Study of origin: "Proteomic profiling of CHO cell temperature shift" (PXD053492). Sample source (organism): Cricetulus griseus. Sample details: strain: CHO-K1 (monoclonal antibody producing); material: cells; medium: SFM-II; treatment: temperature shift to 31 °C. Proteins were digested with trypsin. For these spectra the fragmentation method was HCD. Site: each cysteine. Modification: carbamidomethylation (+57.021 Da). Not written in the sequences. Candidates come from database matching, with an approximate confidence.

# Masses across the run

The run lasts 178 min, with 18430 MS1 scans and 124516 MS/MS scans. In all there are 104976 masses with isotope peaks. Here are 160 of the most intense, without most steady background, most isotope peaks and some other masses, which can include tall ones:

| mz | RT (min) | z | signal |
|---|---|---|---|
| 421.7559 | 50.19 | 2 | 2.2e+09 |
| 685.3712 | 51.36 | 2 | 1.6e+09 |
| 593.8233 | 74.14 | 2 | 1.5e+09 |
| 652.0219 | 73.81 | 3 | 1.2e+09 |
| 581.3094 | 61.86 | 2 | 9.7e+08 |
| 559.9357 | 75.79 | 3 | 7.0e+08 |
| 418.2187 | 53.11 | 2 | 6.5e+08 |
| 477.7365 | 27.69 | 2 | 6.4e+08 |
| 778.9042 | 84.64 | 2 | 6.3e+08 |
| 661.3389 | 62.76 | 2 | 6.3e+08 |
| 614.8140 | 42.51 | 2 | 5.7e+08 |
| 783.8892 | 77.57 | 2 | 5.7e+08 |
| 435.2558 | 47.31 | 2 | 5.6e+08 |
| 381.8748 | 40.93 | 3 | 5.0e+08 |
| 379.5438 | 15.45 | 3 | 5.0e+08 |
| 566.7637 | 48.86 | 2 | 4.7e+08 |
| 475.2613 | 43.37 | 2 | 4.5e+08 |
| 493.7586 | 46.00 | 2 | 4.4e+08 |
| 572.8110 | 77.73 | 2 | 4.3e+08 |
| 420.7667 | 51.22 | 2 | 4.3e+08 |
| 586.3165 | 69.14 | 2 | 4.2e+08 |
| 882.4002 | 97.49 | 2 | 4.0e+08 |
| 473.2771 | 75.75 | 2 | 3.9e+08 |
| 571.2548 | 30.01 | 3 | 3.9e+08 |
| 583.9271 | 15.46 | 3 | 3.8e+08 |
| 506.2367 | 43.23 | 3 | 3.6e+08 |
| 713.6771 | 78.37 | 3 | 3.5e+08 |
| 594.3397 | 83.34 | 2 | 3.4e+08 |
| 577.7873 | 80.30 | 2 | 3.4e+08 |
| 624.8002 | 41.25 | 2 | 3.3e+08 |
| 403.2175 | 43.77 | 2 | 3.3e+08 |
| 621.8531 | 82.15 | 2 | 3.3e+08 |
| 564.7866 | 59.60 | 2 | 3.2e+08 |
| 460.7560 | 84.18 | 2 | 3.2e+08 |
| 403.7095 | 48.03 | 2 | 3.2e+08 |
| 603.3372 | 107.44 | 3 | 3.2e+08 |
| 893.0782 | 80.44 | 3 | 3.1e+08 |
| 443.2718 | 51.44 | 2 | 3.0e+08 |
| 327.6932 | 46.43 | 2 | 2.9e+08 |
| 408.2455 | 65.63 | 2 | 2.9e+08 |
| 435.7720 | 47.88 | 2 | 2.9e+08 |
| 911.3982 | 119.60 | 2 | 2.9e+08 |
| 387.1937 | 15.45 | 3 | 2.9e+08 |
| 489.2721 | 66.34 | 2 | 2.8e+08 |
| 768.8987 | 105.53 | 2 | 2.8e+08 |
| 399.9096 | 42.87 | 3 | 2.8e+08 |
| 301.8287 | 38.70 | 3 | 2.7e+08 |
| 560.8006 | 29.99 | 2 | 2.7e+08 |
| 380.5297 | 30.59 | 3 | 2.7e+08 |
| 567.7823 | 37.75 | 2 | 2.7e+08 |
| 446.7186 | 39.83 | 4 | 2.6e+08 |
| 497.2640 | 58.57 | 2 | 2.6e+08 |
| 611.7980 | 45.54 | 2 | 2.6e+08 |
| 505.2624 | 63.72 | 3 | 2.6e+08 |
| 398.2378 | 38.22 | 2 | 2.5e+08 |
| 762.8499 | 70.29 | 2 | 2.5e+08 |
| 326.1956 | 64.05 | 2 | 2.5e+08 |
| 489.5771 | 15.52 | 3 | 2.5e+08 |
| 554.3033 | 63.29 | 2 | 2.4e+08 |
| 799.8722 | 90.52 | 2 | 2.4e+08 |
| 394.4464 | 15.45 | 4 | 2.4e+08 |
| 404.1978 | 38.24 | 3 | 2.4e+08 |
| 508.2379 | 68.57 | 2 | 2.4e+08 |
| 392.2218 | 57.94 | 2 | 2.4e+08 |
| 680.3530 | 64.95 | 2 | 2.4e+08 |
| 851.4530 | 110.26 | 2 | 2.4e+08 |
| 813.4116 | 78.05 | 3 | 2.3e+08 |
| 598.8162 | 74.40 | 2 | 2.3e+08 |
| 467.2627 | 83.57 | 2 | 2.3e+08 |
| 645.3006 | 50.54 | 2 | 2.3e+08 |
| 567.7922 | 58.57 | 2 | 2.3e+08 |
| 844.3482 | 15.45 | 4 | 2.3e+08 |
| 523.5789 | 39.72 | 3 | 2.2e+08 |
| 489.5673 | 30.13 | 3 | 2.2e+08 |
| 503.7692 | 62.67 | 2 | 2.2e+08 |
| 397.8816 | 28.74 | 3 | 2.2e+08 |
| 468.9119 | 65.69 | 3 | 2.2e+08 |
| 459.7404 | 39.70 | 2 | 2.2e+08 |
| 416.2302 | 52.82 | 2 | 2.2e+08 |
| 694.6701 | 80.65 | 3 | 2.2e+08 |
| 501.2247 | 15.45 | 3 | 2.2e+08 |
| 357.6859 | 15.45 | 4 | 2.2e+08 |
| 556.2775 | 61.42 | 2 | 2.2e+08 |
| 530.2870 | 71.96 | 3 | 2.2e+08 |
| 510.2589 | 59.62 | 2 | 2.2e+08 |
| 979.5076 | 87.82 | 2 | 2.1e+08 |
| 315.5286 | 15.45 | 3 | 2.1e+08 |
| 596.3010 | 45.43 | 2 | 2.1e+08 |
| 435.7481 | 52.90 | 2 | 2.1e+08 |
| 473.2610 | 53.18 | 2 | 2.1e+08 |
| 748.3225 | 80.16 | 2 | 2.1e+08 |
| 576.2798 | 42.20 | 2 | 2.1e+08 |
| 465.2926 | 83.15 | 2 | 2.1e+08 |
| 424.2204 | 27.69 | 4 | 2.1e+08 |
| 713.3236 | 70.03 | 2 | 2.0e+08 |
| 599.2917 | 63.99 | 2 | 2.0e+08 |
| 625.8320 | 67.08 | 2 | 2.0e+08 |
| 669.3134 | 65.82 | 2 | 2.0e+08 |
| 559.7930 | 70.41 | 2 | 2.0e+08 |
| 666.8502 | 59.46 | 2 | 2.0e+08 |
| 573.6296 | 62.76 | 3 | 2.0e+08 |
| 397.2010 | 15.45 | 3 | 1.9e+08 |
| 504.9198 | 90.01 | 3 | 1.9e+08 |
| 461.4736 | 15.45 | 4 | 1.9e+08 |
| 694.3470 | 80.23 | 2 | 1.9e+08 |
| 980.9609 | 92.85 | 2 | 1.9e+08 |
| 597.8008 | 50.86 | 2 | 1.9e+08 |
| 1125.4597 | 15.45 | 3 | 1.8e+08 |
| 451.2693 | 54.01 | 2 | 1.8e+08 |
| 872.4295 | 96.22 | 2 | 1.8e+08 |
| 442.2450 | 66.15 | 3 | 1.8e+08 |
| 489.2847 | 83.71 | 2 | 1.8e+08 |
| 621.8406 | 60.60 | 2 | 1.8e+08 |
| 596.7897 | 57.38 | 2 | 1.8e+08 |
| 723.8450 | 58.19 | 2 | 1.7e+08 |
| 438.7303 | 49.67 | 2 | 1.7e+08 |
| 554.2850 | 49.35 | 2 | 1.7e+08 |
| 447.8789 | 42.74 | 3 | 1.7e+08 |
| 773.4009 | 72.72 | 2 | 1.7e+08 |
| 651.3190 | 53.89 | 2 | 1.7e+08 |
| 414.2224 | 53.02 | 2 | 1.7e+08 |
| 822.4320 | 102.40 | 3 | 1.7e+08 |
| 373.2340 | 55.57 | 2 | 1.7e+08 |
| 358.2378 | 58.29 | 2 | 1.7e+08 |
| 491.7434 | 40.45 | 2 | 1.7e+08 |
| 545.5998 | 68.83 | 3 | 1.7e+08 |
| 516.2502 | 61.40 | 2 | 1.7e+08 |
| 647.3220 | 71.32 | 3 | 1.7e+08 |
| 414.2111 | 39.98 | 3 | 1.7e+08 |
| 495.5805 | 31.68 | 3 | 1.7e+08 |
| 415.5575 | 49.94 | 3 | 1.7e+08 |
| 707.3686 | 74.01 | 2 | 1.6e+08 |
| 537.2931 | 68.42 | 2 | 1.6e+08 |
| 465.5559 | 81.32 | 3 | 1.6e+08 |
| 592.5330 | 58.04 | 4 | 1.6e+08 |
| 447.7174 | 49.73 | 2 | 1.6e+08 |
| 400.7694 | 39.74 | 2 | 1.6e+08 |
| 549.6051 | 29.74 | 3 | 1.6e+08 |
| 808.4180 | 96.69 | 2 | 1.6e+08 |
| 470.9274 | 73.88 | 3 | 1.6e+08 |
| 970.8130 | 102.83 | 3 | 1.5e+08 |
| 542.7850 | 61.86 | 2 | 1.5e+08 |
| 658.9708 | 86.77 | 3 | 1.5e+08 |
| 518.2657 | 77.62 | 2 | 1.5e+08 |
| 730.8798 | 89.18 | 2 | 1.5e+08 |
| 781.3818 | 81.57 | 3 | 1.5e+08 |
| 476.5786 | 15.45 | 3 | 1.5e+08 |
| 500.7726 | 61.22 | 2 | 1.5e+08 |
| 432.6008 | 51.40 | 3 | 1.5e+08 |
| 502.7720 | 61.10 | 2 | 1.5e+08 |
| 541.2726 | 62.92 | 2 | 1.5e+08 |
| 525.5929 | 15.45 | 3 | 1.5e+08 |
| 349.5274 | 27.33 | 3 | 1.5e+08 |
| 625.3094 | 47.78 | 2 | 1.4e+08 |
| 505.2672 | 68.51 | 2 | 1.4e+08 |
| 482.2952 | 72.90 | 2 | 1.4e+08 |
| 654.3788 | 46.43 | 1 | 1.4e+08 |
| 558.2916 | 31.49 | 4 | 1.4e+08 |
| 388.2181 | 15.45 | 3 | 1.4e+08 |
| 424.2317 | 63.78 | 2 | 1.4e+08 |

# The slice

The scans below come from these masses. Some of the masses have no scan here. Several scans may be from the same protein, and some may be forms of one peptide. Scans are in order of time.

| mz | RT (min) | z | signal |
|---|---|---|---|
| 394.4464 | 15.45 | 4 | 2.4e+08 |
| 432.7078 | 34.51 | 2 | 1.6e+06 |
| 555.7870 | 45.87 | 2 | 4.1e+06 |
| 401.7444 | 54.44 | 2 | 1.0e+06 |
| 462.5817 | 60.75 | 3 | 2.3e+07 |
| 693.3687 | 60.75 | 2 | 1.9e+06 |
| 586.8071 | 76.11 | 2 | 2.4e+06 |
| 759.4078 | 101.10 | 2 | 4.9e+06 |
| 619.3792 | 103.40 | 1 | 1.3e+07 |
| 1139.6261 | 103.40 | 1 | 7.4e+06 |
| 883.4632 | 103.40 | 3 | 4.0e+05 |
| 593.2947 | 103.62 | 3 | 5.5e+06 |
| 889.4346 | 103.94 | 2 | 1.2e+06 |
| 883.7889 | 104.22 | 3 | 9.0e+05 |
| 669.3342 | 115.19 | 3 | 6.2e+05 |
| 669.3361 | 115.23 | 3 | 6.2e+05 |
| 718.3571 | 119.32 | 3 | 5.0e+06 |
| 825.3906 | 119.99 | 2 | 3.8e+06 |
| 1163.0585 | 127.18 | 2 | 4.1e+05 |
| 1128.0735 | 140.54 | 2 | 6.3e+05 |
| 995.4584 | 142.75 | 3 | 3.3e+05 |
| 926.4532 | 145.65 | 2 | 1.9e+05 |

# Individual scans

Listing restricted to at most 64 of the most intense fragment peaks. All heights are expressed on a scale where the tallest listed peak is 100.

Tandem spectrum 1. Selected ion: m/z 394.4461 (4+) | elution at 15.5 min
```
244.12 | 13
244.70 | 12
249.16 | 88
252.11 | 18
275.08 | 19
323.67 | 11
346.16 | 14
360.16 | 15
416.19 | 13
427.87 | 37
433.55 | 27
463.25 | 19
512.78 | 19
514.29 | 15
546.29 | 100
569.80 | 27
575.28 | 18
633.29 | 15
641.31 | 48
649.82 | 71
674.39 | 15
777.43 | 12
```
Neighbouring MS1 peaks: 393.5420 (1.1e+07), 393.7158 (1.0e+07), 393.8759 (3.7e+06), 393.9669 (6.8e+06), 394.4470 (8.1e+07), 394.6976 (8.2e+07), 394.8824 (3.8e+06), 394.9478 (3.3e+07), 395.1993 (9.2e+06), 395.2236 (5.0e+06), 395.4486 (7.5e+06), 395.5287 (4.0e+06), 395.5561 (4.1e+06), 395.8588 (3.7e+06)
Best candidate: not identified

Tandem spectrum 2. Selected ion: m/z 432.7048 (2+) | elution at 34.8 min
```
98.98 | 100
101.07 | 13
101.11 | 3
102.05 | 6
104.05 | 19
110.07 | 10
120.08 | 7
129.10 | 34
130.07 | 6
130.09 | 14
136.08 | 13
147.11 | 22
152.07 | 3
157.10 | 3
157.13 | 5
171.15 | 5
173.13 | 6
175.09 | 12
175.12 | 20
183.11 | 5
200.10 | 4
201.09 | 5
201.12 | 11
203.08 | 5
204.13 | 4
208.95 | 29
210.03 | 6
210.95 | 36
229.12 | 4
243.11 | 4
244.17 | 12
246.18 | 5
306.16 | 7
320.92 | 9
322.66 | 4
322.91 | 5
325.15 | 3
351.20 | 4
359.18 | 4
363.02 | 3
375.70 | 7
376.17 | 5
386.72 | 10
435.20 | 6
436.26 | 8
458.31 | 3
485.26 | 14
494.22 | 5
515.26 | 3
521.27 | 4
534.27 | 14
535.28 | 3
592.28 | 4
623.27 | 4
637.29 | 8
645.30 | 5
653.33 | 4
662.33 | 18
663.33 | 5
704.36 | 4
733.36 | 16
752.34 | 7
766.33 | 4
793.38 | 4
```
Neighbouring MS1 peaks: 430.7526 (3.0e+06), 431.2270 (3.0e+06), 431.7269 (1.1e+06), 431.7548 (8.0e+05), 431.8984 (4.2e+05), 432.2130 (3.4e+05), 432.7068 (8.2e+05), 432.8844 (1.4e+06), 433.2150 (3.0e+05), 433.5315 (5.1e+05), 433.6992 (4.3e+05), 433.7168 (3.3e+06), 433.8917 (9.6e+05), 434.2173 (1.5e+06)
Best candidate: MAQVEMR [0.98]
From: Laminin subunit beta-1 (H671_5g13632, A0A061I094)
Fragment matches: y1 (175.12); immonium M (104.05); y5 (662.33); y6 (733.36); y4 (534.27); immonium Q (101.07); a2 (175.09); y2 (306.16); immonium E (102.05); y3 (435.20); b2 (203.08); y5-NH3 (645.30); y5-H2O++ (322.66)

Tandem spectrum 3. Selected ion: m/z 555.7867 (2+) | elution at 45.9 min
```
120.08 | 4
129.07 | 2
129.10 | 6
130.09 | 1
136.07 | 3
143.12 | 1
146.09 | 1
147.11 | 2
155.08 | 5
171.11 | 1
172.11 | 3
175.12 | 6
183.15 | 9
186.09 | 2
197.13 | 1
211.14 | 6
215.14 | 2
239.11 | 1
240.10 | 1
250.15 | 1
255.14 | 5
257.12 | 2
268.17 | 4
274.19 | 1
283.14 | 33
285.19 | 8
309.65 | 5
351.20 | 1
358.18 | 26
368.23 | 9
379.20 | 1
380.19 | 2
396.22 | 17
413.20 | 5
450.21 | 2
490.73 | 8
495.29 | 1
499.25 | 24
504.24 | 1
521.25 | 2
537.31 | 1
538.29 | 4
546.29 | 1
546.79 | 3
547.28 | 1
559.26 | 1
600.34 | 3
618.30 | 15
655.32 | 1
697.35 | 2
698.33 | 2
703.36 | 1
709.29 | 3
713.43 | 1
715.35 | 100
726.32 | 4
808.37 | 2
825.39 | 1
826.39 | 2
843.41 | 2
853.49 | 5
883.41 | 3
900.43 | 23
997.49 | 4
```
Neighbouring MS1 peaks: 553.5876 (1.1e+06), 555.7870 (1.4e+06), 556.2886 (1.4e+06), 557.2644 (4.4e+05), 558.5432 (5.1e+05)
Best candidate: LPGQPPASMGR [0.99]
From: Rab GDP dissociation inhibitor (Gdi2, G3GR73)
Fragment matches: y7 (715.35); PGQ internal (283.14); y7++ (358.18); y10++ (499.25); y9 (900.43); b4 (396.22); y6 (618.30); a4 (368.23); a2 (183.15); y10-NH3++ (490.73); y1 (175.12); b2 (211.14); y6++ (309.65); y8-H2O++ (413.20); PG internal (155.08); y10 (997.49); b3 (268.17); y9-NH3 (883.41); y8 (843.41); y7-NH3 (698.33); GQ internal (186.09); y5 (521.25); y8-NH3 (826.39); y7-H2O (697.35); y4 (450.21); PGQP internal (380.19); b3-H2O (250.15)

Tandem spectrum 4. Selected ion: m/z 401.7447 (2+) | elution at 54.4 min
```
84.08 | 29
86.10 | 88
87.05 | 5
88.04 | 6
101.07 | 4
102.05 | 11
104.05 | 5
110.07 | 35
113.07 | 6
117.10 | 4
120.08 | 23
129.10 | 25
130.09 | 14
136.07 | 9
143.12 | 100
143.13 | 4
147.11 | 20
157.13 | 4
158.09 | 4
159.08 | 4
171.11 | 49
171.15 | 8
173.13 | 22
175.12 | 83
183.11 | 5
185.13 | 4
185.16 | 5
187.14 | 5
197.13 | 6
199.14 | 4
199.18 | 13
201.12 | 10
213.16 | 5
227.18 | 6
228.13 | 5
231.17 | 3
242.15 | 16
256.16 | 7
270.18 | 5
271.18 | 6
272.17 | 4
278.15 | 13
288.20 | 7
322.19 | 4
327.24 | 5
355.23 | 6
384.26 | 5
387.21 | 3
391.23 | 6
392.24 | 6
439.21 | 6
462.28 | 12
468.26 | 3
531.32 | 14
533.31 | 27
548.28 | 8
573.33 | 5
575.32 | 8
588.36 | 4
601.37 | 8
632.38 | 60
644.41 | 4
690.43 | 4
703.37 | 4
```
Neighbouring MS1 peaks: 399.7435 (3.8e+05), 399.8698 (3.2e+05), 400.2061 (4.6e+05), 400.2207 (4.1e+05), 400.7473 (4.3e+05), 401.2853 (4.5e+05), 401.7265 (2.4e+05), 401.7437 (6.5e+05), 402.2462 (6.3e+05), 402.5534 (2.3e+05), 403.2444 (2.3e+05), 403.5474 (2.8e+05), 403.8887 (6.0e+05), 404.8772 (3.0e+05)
Best candidate: AVVAALMK [0.99]
From: Signal recognition particle receptor subunit alpha (Srpra, G3HFJ5)
Fragment matches: a2 (143.12); immonium L/I (86.10); y6 (632.38); b2 (171.11); immonium K-NH3 (84.08); y5 (533.31); y1-H2O (129.10); y1 (147.11); VAA internal (242.15); y1-NH3 (130.09); y2 (278.15); y4 (462.28); VV-CO internal (171.15); AAL internal (256.16); VAAL internal (355.23); y3 (391.23); immonium M (104.05); b3 (270.18); AL-CO internal (157.13); AL internal (185.13); VV internal (199.14); AALM internal (387.21)

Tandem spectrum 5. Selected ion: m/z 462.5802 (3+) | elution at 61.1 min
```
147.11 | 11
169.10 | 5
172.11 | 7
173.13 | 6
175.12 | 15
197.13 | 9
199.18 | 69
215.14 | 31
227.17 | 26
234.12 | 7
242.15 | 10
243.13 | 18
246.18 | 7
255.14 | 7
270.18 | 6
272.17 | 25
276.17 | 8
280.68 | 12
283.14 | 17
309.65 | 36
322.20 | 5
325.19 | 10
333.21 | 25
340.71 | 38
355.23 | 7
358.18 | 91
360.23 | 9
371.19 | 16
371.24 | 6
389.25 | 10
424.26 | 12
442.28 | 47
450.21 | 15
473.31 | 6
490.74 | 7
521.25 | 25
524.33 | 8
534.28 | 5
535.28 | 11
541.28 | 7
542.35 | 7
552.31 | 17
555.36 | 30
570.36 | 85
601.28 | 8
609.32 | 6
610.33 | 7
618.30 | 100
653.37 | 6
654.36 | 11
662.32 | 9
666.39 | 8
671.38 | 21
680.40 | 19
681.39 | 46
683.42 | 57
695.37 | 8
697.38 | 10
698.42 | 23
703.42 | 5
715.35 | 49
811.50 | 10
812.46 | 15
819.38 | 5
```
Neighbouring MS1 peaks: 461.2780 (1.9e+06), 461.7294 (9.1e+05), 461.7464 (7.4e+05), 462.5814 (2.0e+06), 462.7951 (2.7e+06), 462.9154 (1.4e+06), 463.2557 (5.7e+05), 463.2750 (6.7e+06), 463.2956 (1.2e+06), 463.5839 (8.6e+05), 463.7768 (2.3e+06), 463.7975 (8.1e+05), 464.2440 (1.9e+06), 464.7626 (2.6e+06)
Compared with scan 3, the neutral mass is about 275.16 Da heavier. Shared peaks include that scan's y1, y4, y5, y6, y6++, y7 and y7++. Shifted by that mass: scan 3's b4 to 671.38 (b6 here).
Best candidate: FKLPGQPPASMGR [0.99]
From: Rab GDP dissociation inhibitor (Gdi2, G3GR73)
Fragment matches: y6 (618.30); y7++ (358.18); y7 (715.35); y6++ (309.65); b5++ (272.17); y5 (521.25); b6 (671.38); PGQ internal (283.14); y4 (450.21); y1 (175.12); b6-NH3 (654.36); b3 (389.25); b2 (276.17); y6-NH3 (601.28); y10-NH3++ (490.74); b6-H2O (653.37); b3-H2O (371.24)
Likely also present: LEQLGIPR (2+, m/z 463.27): b2 (243.13); b3 (371.19); y4 (442.28); y5 (555.36); y6 (683.42); y7 (812.46)

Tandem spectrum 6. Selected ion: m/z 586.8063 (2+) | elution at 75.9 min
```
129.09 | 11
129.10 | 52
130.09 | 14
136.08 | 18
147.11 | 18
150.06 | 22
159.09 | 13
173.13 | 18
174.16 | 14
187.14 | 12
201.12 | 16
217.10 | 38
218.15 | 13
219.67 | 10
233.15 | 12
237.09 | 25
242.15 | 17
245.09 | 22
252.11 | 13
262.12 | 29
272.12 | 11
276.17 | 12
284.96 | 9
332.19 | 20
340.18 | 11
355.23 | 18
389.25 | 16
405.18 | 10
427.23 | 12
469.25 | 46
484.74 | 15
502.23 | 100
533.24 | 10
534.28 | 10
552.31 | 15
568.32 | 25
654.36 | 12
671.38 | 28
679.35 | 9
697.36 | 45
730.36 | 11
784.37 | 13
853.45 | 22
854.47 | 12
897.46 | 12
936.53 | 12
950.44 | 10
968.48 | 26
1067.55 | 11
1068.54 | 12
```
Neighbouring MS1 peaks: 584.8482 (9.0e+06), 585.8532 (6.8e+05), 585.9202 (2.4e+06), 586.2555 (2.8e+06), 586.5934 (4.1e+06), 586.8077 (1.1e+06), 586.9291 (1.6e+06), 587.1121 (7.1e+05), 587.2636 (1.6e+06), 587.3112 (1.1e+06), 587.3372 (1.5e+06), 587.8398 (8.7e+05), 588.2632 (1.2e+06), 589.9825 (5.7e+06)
Against scan 5, the neutral mass is about 213.12 Da lighter. The peaks in common include scan 5's b2, b3 and b6. Shifted by that mass: that scan's y4 to 237.09 (y2 here), y6 to 405.18 (y4 here), y7 to 502.23 (y5 here).
Best candidate: FKLPGQPPASM [0.99]
From: Rab GDP dissociation inhibitor (Gdi2, G3GR73)
Fragment matches: y5 (502.23); b6 (671.38); y2 (237.09); y1 (150.06); b3 (389.25); y8 (784.37); b9 (936.53); b6-NH3 (654.36); b2 (276.17); y9 (897.46); y4 (405.18)

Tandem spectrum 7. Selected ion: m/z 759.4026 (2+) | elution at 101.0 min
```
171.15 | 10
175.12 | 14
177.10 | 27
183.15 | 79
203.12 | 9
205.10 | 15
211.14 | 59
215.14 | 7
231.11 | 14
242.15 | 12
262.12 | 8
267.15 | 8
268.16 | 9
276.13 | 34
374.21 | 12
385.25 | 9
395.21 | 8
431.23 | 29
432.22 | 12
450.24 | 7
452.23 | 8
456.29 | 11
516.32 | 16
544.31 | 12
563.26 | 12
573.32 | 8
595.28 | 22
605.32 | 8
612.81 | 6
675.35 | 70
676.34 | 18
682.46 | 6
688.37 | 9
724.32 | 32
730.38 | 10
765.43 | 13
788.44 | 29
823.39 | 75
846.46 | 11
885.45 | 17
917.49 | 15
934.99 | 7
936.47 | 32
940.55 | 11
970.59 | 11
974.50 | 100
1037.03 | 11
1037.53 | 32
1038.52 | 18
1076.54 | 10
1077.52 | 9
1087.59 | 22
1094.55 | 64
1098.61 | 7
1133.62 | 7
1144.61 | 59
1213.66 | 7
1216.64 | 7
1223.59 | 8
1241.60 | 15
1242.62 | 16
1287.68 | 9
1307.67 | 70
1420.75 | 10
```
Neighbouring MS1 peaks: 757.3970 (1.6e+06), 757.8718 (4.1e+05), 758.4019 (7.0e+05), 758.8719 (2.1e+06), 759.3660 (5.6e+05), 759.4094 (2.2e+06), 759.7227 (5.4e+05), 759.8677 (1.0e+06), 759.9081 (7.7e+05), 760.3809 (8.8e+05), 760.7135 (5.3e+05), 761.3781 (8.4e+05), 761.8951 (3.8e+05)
Best candidate: PLYGLGELPQGFAR [0.99]
From: Rab GDP dissociation inhibitor (Gdi2, G3GR73)
Fragment matches: y9 (974.50); a2 (183.15); y6 (675.35); y12 (1307.67); b2 (211.14); y11 (1144.61); GFA internal (276.13); b4 (431.23); y7 (788.44); GF-CO internal (177.10); y10 (1087.59); a5 (516.32); GF internal (205.10); y8 (917.49); y1 (175.12); b3 (374.21); b5 (544.31); y13 (1420.75); b7 (730.38); y4 (450.24)

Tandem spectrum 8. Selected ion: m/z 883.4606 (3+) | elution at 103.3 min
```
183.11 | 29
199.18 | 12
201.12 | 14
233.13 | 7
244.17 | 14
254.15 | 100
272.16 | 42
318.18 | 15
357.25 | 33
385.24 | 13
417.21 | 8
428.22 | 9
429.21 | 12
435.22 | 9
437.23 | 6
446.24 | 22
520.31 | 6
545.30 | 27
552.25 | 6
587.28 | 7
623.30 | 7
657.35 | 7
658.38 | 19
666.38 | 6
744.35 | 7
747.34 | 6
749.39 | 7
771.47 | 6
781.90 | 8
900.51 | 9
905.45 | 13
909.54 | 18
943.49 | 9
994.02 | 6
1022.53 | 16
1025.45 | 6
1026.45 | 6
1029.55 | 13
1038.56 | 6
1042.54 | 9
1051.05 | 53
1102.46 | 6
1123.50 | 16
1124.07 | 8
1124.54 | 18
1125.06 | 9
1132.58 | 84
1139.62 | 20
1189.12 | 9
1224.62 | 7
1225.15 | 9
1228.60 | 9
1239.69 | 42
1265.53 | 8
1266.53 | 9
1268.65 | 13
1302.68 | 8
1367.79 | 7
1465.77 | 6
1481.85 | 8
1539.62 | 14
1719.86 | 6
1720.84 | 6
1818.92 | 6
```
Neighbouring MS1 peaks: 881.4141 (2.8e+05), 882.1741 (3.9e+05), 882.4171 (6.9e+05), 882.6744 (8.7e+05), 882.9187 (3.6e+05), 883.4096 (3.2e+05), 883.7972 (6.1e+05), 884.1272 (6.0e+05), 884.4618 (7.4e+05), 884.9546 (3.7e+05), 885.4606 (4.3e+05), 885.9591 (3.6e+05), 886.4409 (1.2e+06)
Best candidate: LSAIYGGTCMLNKPIEEIIVQNGK [0.99]
From: a variant or close relative of Rab GDP dissociation inhibitor (Gdi2, G3GR73)
Fragment matches: b3-H2O (254.15); y20++ (1132.58); y19++ (1051.05); y11 (1239.69); b3 (272.16); a4 (357.25); b2-H2O (183.11); y5 (545.30); y4 (446.24); y6 (658.38); y18++ (1022.53); y3 (318.18); b2 (201.12); a3 (244.17); y9 (1029.55); b4 (385.24); y4-NH3 (429.21); SAIY internal (435.22); y21++ (1189.12); y19-NH3++ (1042.54); y8 (900.51); y16++ (943.49); y13 (1481.85); y20-NH3++ (1124.07); y12 (1367.79); y22++ (1224.62); y7 (771.47); y17++ (994.02)

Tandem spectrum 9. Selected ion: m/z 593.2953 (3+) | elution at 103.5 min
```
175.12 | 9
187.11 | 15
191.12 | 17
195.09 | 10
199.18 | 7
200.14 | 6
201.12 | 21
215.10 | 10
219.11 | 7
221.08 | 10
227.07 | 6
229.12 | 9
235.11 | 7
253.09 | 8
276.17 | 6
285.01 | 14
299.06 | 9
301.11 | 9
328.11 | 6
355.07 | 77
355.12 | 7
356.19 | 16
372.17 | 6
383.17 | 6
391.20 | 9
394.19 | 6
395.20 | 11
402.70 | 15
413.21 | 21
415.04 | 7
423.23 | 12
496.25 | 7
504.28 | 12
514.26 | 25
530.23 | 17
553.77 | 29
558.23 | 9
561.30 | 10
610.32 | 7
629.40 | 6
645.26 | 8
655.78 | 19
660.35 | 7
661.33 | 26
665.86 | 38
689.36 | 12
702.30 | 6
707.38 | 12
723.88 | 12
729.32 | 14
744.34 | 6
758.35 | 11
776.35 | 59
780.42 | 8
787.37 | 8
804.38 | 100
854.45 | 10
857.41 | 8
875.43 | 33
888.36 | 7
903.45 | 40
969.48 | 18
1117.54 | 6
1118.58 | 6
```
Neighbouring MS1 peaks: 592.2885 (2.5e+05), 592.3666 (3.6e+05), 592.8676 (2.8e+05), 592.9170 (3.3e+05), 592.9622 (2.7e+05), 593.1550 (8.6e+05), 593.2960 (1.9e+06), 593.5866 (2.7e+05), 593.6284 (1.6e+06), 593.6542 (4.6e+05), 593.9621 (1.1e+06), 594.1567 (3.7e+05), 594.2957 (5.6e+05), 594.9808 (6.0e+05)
Best candidate: KFDLGQDVVDFTGHSL [0.99]
From: Rab GDP dissociation inhibitor (Gdi2, G3GR73)
Fragment matches: b7 (804.38); y7 (776.35); b8 (903.45); y8 (875.43); y6 (661.33); y5 (514.26); y2-H2O (201.12); y4 (413.21); y3 (356.19); DV-CO internal (187.11); b7++ (402.70); b6 (689.36); b4 (504.28); y7-H2O (758.35); y4-H2O (395.20); DV internal (215.10); GH internal (195.09); b5 (561.30); b3 (391.20); DL internal (229.12); GQD internal (301.11); b7-NH3 (787.37); y8-H2O (857.41); y5-H2O (496.25); b2 (276.17); TGHS internal (383.17); b10 (1117.54); b7-NH3++ (394.19)

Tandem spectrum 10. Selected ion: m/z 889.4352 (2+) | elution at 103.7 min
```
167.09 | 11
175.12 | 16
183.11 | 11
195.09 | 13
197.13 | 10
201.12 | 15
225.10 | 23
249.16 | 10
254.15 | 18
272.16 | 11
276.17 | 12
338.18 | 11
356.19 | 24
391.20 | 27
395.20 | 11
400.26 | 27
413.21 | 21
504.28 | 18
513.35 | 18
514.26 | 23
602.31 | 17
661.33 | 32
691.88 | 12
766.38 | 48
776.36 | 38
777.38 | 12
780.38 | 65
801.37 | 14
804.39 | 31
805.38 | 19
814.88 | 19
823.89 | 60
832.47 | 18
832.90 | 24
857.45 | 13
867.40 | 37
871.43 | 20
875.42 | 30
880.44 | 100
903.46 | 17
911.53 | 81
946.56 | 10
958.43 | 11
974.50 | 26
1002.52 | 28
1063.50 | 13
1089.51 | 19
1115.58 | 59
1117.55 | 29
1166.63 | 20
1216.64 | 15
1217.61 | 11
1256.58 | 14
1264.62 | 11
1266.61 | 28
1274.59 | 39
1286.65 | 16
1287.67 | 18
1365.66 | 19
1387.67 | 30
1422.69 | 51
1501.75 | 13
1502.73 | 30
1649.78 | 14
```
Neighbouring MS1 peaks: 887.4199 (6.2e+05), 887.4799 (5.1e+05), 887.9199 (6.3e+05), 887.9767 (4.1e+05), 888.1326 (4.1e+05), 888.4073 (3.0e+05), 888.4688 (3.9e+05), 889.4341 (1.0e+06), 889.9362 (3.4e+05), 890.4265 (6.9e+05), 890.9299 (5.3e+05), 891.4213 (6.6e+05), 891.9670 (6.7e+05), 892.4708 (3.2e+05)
The same neutral mass as scan 9, in a different charge state and at about the same time. The peaks in common include that scan's b8, b10, y3, y4, y5, y6, y7 and y8.
Best candidate: KFDLGQDVVDFTGHSL [0.99]
From: Rab GDP dissociation inhibitor (Gdi2, G3GR73)
Fragment matches: prec-H2O++ (880.44); b14++ (780.38); b15++ (823.89); b13 (1422.69); y12 (1274.59); y7 (776.36); y6 (661.33); b7 (804.39); y14 (1502.73); y8 (875.42); y13 (1387.67); b10 (1117.55); b9 (1002.52); b3 (391.20); y9 (974.50); y3 (356.19); y5 (514.26); HS internal (225.10); y4 (413.21); y10 (1089.51); b15-H2O++ (814.88); b12 (1365.66); b4 (504.28); b8 (903.46); y2-H2O (201.12); y12-H2O (1256.58); y15 (1649.78); GH internal (195.09); b2 (276.17); GH-CO internal (167.09); y3-H2O (338.18); b11 (1264.62); y4-H2O (395.20)

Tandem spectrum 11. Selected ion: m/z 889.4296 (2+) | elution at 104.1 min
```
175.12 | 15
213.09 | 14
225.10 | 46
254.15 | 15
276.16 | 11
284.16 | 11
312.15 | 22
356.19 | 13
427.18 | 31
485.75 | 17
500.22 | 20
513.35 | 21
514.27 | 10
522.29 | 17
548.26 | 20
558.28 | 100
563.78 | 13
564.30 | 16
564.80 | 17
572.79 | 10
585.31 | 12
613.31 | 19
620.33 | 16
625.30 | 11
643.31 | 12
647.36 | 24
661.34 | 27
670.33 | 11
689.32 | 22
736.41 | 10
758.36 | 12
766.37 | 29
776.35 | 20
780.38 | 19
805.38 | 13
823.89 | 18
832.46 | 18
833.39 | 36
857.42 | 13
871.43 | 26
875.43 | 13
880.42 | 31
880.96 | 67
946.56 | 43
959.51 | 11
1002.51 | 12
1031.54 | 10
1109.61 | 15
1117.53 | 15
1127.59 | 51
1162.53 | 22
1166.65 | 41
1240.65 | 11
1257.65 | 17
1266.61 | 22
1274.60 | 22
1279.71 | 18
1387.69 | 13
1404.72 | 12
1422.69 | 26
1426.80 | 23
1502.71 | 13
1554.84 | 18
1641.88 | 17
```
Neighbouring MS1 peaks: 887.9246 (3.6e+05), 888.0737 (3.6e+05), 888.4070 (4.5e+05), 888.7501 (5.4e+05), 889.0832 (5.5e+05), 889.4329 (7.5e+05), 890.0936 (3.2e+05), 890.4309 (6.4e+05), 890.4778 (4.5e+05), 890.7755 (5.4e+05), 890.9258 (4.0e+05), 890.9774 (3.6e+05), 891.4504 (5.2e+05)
Same precursor as scan 10 and at about the same time. Shared peaks include scan 10's y3, y5, y6, y7, y8, y12, y13 and y14.
Best candidate: KFDLGQDVVDFTGHSL [0.90]
From: Rab GDP dissociation inhibitor (Gdi2, G3GR73)
Fragment matches: prec-H2O++ (880.42); y6 (661.34); b13 (1422.69); y12 (1274.60); y7 (776.35); b14++ (780.38); b15++ (823.89); b10 (1117.53); y8 (875.43); y8-H2O (857.42); y14 (1502.71); y3 (356.19); y13 (1387.69); b9 (1002.51); y6-H2O (643.31); y7-H2O (758.36); y5 (514.27)

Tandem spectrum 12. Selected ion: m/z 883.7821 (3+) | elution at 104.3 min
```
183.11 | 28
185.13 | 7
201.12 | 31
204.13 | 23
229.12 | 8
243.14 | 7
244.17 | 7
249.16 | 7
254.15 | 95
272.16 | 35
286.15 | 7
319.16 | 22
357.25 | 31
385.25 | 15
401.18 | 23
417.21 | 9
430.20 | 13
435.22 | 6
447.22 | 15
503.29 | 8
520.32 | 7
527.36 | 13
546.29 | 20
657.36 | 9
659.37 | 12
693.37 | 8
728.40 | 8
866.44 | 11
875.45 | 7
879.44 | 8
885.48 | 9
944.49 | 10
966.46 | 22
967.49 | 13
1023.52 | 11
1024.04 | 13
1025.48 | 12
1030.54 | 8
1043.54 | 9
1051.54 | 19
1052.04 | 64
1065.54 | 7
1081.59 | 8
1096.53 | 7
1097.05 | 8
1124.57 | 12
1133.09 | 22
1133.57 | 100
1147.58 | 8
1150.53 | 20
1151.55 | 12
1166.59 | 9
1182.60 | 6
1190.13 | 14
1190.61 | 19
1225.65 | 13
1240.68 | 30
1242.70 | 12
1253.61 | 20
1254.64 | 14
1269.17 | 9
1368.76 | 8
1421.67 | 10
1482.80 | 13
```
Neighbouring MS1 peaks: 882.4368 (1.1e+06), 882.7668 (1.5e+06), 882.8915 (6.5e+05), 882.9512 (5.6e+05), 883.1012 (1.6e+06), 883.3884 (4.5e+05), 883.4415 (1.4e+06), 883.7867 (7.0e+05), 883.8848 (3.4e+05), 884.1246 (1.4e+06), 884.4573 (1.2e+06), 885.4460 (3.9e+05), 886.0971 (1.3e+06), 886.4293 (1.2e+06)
Relative to scan 8, the neutral mass is about 0.96 Da heavier. Recurring here: scan 8's b2, b3 and b4. Shifted by that mass, divided by the ion's charge: scan 8's y9 to 1030.54, y12 to 1368.76, y13 to 1482.80, y19++ to 1051.54.
Best candidate: LSAIYGGTCMLNKPIEEIIVQN[Deamidated]GK [0.90]
From: a variant or close relative of Rab GDP dissociation inhibitor (Gdi2, G3GR73)
Fragment matches: b3-H2O (254.15); b3 (272.16); a4 (357.25); b2 (201.12); y11 (1240.68); b2-H2O (183.11); y2 (204.13); y20++ (1133.09); y3 (319.16); y5 (546.29); y19++ (1051.54); b4 (385.25); y4 (447.22); y4-NH3 (430.20); y13 (1482.80); y20-NH3++ (1124.57); y6 (659.37); b16-NH3++ (866.44); b19-H2O++ (1043.54); y9 (1030.54); y12 (1368.76); a3 (244.17); AI internal (185.13); SAIY internal (435.22)

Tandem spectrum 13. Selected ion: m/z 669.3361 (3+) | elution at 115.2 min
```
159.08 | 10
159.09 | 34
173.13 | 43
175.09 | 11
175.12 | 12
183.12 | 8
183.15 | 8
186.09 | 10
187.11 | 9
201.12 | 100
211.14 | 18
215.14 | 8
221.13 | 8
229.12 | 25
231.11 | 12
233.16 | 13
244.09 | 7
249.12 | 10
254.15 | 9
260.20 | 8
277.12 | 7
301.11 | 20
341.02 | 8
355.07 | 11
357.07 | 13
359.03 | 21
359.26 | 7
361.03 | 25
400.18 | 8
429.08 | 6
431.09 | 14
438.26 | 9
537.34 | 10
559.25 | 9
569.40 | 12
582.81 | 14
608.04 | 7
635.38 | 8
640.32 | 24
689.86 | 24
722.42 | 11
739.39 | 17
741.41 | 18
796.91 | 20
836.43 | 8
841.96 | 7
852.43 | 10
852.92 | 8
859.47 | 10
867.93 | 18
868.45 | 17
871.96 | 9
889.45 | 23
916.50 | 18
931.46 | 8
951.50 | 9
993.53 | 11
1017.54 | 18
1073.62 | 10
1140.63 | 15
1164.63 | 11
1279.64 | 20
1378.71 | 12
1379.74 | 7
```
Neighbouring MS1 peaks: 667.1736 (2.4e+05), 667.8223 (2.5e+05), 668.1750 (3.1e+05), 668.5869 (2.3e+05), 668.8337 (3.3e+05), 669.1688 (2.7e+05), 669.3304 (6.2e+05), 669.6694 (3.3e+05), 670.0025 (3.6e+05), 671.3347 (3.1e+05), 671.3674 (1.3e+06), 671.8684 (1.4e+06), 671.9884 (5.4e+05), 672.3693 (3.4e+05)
Best candidate: DLGQDVVDFTGHSLALYR [0.99]
From: Rab GDP dissociation inhibitor (Gdi2, G3GR73)
Fragment matches: a2 (201.12); b2 (229.12); y11++ (640.32); y12++ (689.86); y16++ (889.45); y14++ (796.91); y11 (1279.64); GQD internal (301.11); y8 (916.50); y9 (1017.54); y13++ (739.39); y10++ (582.81); y1 (175.12); FT-H2O internal (231.11); y12 (1378.71); y6 (722.42); y10 (1164.63); FT internal (249.12); y15-NH3++ (852.43); TG internal (159.08); GQ internal (186.09); y7 (859.47); y5 (635.38); GQDV internal (400.18); FT-CO internal (221.13); QD internal (244.09)

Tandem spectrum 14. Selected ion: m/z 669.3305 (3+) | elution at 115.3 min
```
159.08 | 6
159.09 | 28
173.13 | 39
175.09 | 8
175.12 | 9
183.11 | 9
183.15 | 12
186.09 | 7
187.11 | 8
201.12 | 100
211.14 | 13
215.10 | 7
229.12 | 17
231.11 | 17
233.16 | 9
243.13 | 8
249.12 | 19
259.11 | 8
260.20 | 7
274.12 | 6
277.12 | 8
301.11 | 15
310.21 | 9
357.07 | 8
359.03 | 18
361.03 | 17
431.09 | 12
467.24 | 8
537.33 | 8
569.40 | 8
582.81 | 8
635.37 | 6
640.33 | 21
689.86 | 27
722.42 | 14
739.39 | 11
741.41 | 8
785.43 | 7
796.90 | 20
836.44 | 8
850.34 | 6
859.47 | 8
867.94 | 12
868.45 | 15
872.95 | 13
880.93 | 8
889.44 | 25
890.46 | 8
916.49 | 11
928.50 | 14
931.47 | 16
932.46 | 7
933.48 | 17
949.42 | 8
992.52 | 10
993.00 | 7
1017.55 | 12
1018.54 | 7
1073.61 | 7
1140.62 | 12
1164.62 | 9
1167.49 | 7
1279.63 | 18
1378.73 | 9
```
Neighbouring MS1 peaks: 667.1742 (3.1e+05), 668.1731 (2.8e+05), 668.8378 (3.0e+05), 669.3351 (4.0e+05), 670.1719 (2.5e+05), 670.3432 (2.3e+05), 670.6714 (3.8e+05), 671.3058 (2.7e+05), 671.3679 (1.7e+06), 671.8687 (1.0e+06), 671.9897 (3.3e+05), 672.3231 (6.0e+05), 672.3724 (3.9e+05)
Same precursor as scan 13 and at about the same time. The peaks in common include that scan's y10++, y11, y11++, y12, y12++, y13++, y14++ and y16++.
Best candidate: DLGQDVVDFTGHSLALYR [0.99]
From: Rab GDP dissociation inhibitor (Gdi2, G3GR73)
Fragment matches: a2 (201.12); y12++ (689.86); y16++ (889.44); y11++ (640.33); y14++ (796.90); y11 (1279.63); b2 (229.12); GQD internal (301.11); y6 (722.42); y9 (1017.55); y13++ (739.39); y8 (916.49); y1 (175.12); y10 (1164.62); y12 (1378.73); y7 (859.47); y16-NH3++ (880.93); y10++ (582.81)

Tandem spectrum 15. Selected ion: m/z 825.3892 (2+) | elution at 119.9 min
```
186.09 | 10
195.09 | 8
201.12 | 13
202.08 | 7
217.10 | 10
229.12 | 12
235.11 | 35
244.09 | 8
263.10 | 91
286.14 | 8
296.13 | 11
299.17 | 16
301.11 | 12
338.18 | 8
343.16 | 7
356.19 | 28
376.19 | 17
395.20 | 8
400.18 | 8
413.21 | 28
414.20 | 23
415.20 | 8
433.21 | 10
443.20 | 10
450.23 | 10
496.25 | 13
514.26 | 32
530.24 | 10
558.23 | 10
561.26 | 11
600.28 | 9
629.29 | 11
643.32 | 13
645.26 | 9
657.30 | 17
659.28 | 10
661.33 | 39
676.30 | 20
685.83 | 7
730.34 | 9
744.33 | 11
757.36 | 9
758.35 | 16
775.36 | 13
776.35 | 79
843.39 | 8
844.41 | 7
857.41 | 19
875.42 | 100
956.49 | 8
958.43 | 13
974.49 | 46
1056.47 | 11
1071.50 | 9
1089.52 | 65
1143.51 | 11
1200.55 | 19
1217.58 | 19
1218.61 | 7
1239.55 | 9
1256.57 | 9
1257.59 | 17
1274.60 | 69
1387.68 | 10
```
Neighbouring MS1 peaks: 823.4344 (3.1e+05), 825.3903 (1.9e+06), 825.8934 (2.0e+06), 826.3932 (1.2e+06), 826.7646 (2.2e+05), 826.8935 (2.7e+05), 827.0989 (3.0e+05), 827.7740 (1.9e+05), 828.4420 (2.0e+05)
Relative to scan 11, the neutral mass is about 128.08 Da lighter. The peaks in common include that scan's y3, y5, y6, y7, y8, y12 and y13.
Best candidate: FDLGQDVVDFTGHSL [0.99]
From: Rab GDP dissociation inhibitor (Gdi2, G3GR73)
Fragment matches: y8 (875.42); b2 (263.10); y7 (776.35); y12 (1274.60); y10 (1089.52); y9 (974.49); y6 (661.33); a2 (235.11); y5 (514.26); y3 (356.19); y4 (413.21); DLGQ internal (414.20); b6 (676.30); y11-NH3 (1200.55); b8-NH3 (857.41); y11 (1217.58); b3 (376.19); y12-NH3 (1257.59); b7-NH3 (758.35); LGQ internal (299.17); y6-H2O (643.32); y2-H2O (201.12); b7 (775.36); y5-H2O (496.25); DL internal (229.12); GQD internal (301.11); y12-NH3++ (629.29); TGH internal (296.13); b5 (561.26); y13 (1387.68); b4 (433.21); GQ internal (186.09); FTGH internal (443.20); y10-H2O (1071.50); y11-H2O++ (600.28); b7-H2O (757.36); y12-H2O (1256.57); y4-H2O (395.20); DLG internal (286.14); y3-H2O (338.18); y9-H2O (956.49); b4-H2O (415.20); QD internal (244.09); GH internal (195.09); GQDV internal (400.18); y13-NH3++ (685.83); QDV internal (343.16)

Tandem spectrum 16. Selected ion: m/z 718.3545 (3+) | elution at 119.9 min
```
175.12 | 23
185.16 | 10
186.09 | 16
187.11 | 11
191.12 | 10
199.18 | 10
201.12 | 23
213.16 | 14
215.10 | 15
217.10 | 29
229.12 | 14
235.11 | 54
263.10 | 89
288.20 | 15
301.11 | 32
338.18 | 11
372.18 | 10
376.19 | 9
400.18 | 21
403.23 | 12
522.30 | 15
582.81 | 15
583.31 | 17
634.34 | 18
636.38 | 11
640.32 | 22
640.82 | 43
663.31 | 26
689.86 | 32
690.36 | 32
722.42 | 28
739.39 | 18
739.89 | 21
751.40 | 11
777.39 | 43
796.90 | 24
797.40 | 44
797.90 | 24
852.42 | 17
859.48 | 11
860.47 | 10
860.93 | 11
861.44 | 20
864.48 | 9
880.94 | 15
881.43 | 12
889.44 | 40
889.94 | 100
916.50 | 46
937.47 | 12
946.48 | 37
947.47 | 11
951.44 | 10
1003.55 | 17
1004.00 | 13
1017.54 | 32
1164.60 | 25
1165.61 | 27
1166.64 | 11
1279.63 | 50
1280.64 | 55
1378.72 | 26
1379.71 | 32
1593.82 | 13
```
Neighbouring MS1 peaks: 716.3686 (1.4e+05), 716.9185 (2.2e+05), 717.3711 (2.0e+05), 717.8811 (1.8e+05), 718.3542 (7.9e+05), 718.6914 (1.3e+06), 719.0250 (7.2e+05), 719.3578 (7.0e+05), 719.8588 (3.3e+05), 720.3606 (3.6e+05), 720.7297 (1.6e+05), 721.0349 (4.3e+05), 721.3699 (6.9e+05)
Against scan 13, this peptide measures about 147.06 Da heavier. The peaks in common include that scan's y10++, y11, y11++, y12, y12++, y13++, y14++ and y16++.
Best candidate: FDLGQDVVDFTGHSLALYR [0.99]
From: Rab GDP dissociation inhibitor (Gdi2, G3GR73)
Fragment matches: b2 (263.10); y11 isotope (1280.64); a2 (235.11); y11 (1279.63); y8 (916.50); y14++ isotope (797.40); y16++ (889.44); y12++ isotope (690.36); y9 (1017.54); y12++ (689.86); GQD internal (301.11); y6 (722.42); y10 isotope (1165.61); y12 (1378.72); y10 (1164.60); y14++ (796.90); SL internal (201.12); y1 (175.12); y11++ (640.32); GQDV internal (400.18); y15++ isotope (861.44); y13++ (739.39); y10++ isotope (583.31); y15-NH3++ (852.42); GQ internal (186.09); y4 (522.30); y16-NH3++ (880.94); y10++ (582.81); DV internal (215.10); DL internal (229.12); y17-NH3++ (937.47); DV-CO internal (187.11); y7 (859.48); y15++ (860.93); y2 (338.18); b3 (376.19)

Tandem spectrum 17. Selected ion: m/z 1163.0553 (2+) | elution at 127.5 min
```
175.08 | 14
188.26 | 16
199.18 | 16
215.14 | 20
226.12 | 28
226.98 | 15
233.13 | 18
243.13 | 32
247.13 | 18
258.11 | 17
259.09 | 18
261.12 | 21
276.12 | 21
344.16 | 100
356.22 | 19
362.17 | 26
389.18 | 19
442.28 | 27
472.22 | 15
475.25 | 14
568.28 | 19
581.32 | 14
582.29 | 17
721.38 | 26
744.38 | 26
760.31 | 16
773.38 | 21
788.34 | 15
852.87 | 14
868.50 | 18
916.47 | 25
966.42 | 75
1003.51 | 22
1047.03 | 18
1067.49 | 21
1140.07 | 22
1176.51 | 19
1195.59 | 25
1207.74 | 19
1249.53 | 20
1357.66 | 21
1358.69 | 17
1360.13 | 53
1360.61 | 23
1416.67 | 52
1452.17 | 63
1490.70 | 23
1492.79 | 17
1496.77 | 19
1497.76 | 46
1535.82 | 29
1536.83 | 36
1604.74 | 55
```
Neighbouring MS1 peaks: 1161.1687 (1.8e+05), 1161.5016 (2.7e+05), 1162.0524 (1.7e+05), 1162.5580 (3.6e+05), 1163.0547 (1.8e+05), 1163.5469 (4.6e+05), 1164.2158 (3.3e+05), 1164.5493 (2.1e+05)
Best candidate: LELPQYTASGSDVENPYTLID [0.90]
From: Laminin subunit beta-1 (H671_5g13632, A0A061I094)
Fragment matches: PYT-H2O internal (344.16); b15 (1604.74); b2 (243.13); b6 (744.38); PYT internal (362.17); y6 (721.38); b8 (916.47); b14 (1490.70); b9 (1003.51); a2 (215.14); b3 (356.22); PQY internal (389.18); y2 (247.13); PYTL internal (475.25)

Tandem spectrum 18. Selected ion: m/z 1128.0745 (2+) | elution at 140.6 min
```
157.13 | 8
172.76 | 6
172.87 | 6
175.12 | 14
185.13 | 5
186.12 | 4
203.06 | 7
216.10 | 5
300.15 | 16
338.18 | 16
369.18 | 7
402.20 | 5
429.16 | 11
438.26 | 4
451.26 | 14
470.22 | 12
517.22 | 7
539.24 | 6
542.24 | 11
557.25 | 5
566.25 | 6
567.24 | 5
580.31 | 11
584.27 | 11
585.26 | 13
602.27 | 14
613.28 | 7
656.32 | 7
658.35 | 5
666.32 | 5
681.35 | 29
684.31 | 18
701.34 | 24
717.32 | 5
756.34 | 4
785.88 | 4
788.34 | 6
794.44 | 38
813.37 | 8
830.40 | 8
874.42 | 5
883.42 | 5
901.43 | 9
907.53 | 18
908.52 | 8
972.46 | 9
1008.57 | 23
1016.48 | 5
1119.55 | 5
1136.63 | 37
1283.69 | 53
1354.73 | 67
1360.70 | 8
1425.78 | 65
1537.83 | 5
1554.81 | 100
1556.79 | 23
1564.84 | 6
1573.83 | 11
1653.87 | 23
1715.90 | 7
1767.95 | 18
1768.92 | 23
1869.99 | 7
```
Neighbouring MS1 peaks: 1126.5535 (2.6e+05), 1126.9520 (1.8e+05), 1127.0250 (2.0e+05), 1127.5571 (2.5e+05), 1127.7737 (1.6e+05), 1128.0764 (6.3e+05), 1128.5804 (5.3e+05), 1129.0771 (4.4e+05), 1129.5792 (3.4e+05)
Best candidate: ALDSTNVEAAFQTILTEIYR [0.99]
From: a variant or close relative of E3 ubiquitin-protein ligase MARCHF2 (H671_5g13701, A0A061I041)
Fragment matches: y13 (1554.81); y11 (1354.73); y12 (1425.78); y10 (1283.69); y6 (794.44); y9 (1136.63); y5 (681.35); b7 (701.34); y8 (1008.57); b15-H2O (1556.79); y14 (1653.87); b7-NH3 (684.31); y7 (907.53); y15 (1767.95); b3 (300.15); y2 (338.18); b6 (602.27); y1 (175.12); y3 (451.26); b6-NH3 (585.26); b5-H2O (470.22); y4 (580.31); b6-H2O (584.27); b10 (972.46); b9 (901.43); b8 (830.40); a2 (157.13); b8-NH3 (813.37); b4-H2O (369.18); DS internal (203.06); STNV internal (402.20); b2 (185.13); TN internal (216.10); b9-H2O (883.42); b11 (1119.55)

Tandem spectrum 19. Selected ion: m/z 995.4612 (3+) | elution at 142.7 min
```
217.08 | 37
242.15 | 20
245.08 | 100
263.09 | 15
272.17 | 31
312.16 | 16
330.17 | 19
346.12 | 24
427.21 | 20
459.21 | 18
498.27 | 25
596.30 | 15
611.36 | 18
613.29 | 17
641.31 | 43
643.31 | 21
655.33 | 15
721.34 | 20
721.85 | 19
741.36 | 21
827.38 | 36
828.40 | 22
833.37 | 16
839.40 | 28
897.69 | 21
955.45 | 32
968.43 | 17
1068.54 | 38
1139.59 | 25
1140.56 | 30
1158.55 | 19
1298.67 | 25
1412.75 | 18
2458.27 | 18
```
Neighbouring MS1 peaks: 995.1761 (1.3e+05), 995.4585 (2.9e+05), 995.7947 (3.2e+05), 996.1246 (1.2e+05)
Best candidate: VDPSELWQLAQGPQDELEDLQLSEED isolated at M+1 [0.85]
From: NOC2 like nucleolar associated transcriptional repressor (Noc2l, G3IJ36)
Fragment matches: y2-H2O (245.08); b6 (641.31); b9 (1068.54); b7 (827.38); b8 (955.45); b10 (1139.59); SEE internal (346.12); PSELWQ internal (741.36); SEL internal (330.17); LSEE internal (459.21); PSELW internal (613.29); b3 (312.16); y2 (263.09)

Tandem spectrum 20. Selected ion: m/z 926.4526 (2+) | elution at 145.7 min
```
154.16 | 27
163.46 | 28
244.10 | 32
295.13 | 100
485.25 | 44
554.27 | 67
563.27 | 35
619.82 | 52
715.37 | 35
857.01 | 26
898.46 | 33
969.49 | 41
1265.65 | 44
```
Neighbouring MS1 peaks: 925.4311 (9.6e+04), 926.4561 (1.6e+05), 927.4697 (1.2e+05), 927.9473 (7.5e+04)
Best candidate: VPSTEAEALASSLMGLFE [0.60]
From: Rab GDP dissociation inhibitor (Gdi2, G3GR73), if the peptide is right
Fragment matches: y2 (295.13); b10 (969.49); b9 (898.46)

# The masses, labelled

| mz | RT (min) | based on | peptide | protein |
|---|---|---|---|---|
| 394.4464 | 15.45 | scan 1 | unknown | - |
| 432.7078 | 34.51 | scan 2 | MAQVEMR | Laminin subunit beta-1 (A0A061I094) |
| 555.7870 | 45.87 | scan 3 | LPGQPPASMGR | Gdi2 |
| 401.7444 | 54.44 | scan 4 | AVVAALMK | Srpra |
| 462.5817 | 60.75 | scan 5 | FKLPGQPPASMGR | Gdi2 |
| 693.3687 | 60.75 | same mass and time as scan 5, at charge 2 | FKLPGQPPASMGR | Gdi2 |
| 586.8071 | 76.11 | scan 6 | FKLPGQPPASM | Gdi2 |
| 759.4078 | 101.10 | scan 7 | PLYGLGELPQGFAR | Gdi2 |
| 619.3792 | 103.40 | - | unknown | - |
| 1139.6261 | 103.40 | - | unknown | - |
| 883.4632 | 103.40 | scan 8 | LSAIYGGTCMLNKPIEEIIVQNGK | a variant or close relative of Gdi2 |
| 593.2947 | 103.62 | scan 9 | KFDLGQDVVDFTGHSL | Gdi2 |
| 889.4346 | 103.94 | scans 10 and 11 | KFDLGQDVVDFTGHSL | Gdi2 |
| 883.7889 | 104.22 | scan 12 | LSAIYGGTCMLNKPIEEIIVQN[Deamidated]GK | a variant or close relative of Gdi2 |
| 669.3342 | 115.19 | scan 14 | DLGQDVVDFTGHSLALYR | Gdi2 |
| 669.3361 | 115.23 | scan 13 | DLGQDVVDFTGHSLALYR | Gdi2 |
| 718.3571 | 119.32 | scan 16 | FDLGQDVVDFTGHSLALYR | Gdi2 |
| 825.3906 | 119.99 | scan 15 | FDLGQDVVDFTGHSL | Gdi2 |
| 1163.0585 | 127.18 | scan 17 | LELPQYTASGSDVENPYTLID | Laminin subunit beta-1 (A0A061I094) |
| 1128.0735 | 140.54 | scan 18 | ALDSTNVEAAFQTILTEIYR | a variant or close relative of E3 ubiquitin-protein ligase MARCHF2 (A0A061I041) |
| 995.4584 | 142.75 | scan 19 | VDPSELWQLAQGPQDELEDLQLSEED isolated at M+1 | Noc2l |
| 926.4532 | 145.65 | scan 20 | VPSTEAEALASSLMGLFE (uncertain) | Gdi2, if the peptide is right |

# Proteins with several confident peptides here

- Scans 2 and 17: 2 peptides of Laminin subunit beta-1 (H671_5g13632, A0A061I094). These scans cover residues 756-776 and 1338-1344 of its 1860 residues.
- Scans 3, 5, 6, 7, 8, 9, 10, 11, 12, 13, 14, 15 and 16: 9 peptides of Rab GDP dissociation inhibitor (Gdi2, G3GR73) or of its close relatives. Scan 20 may belong here too.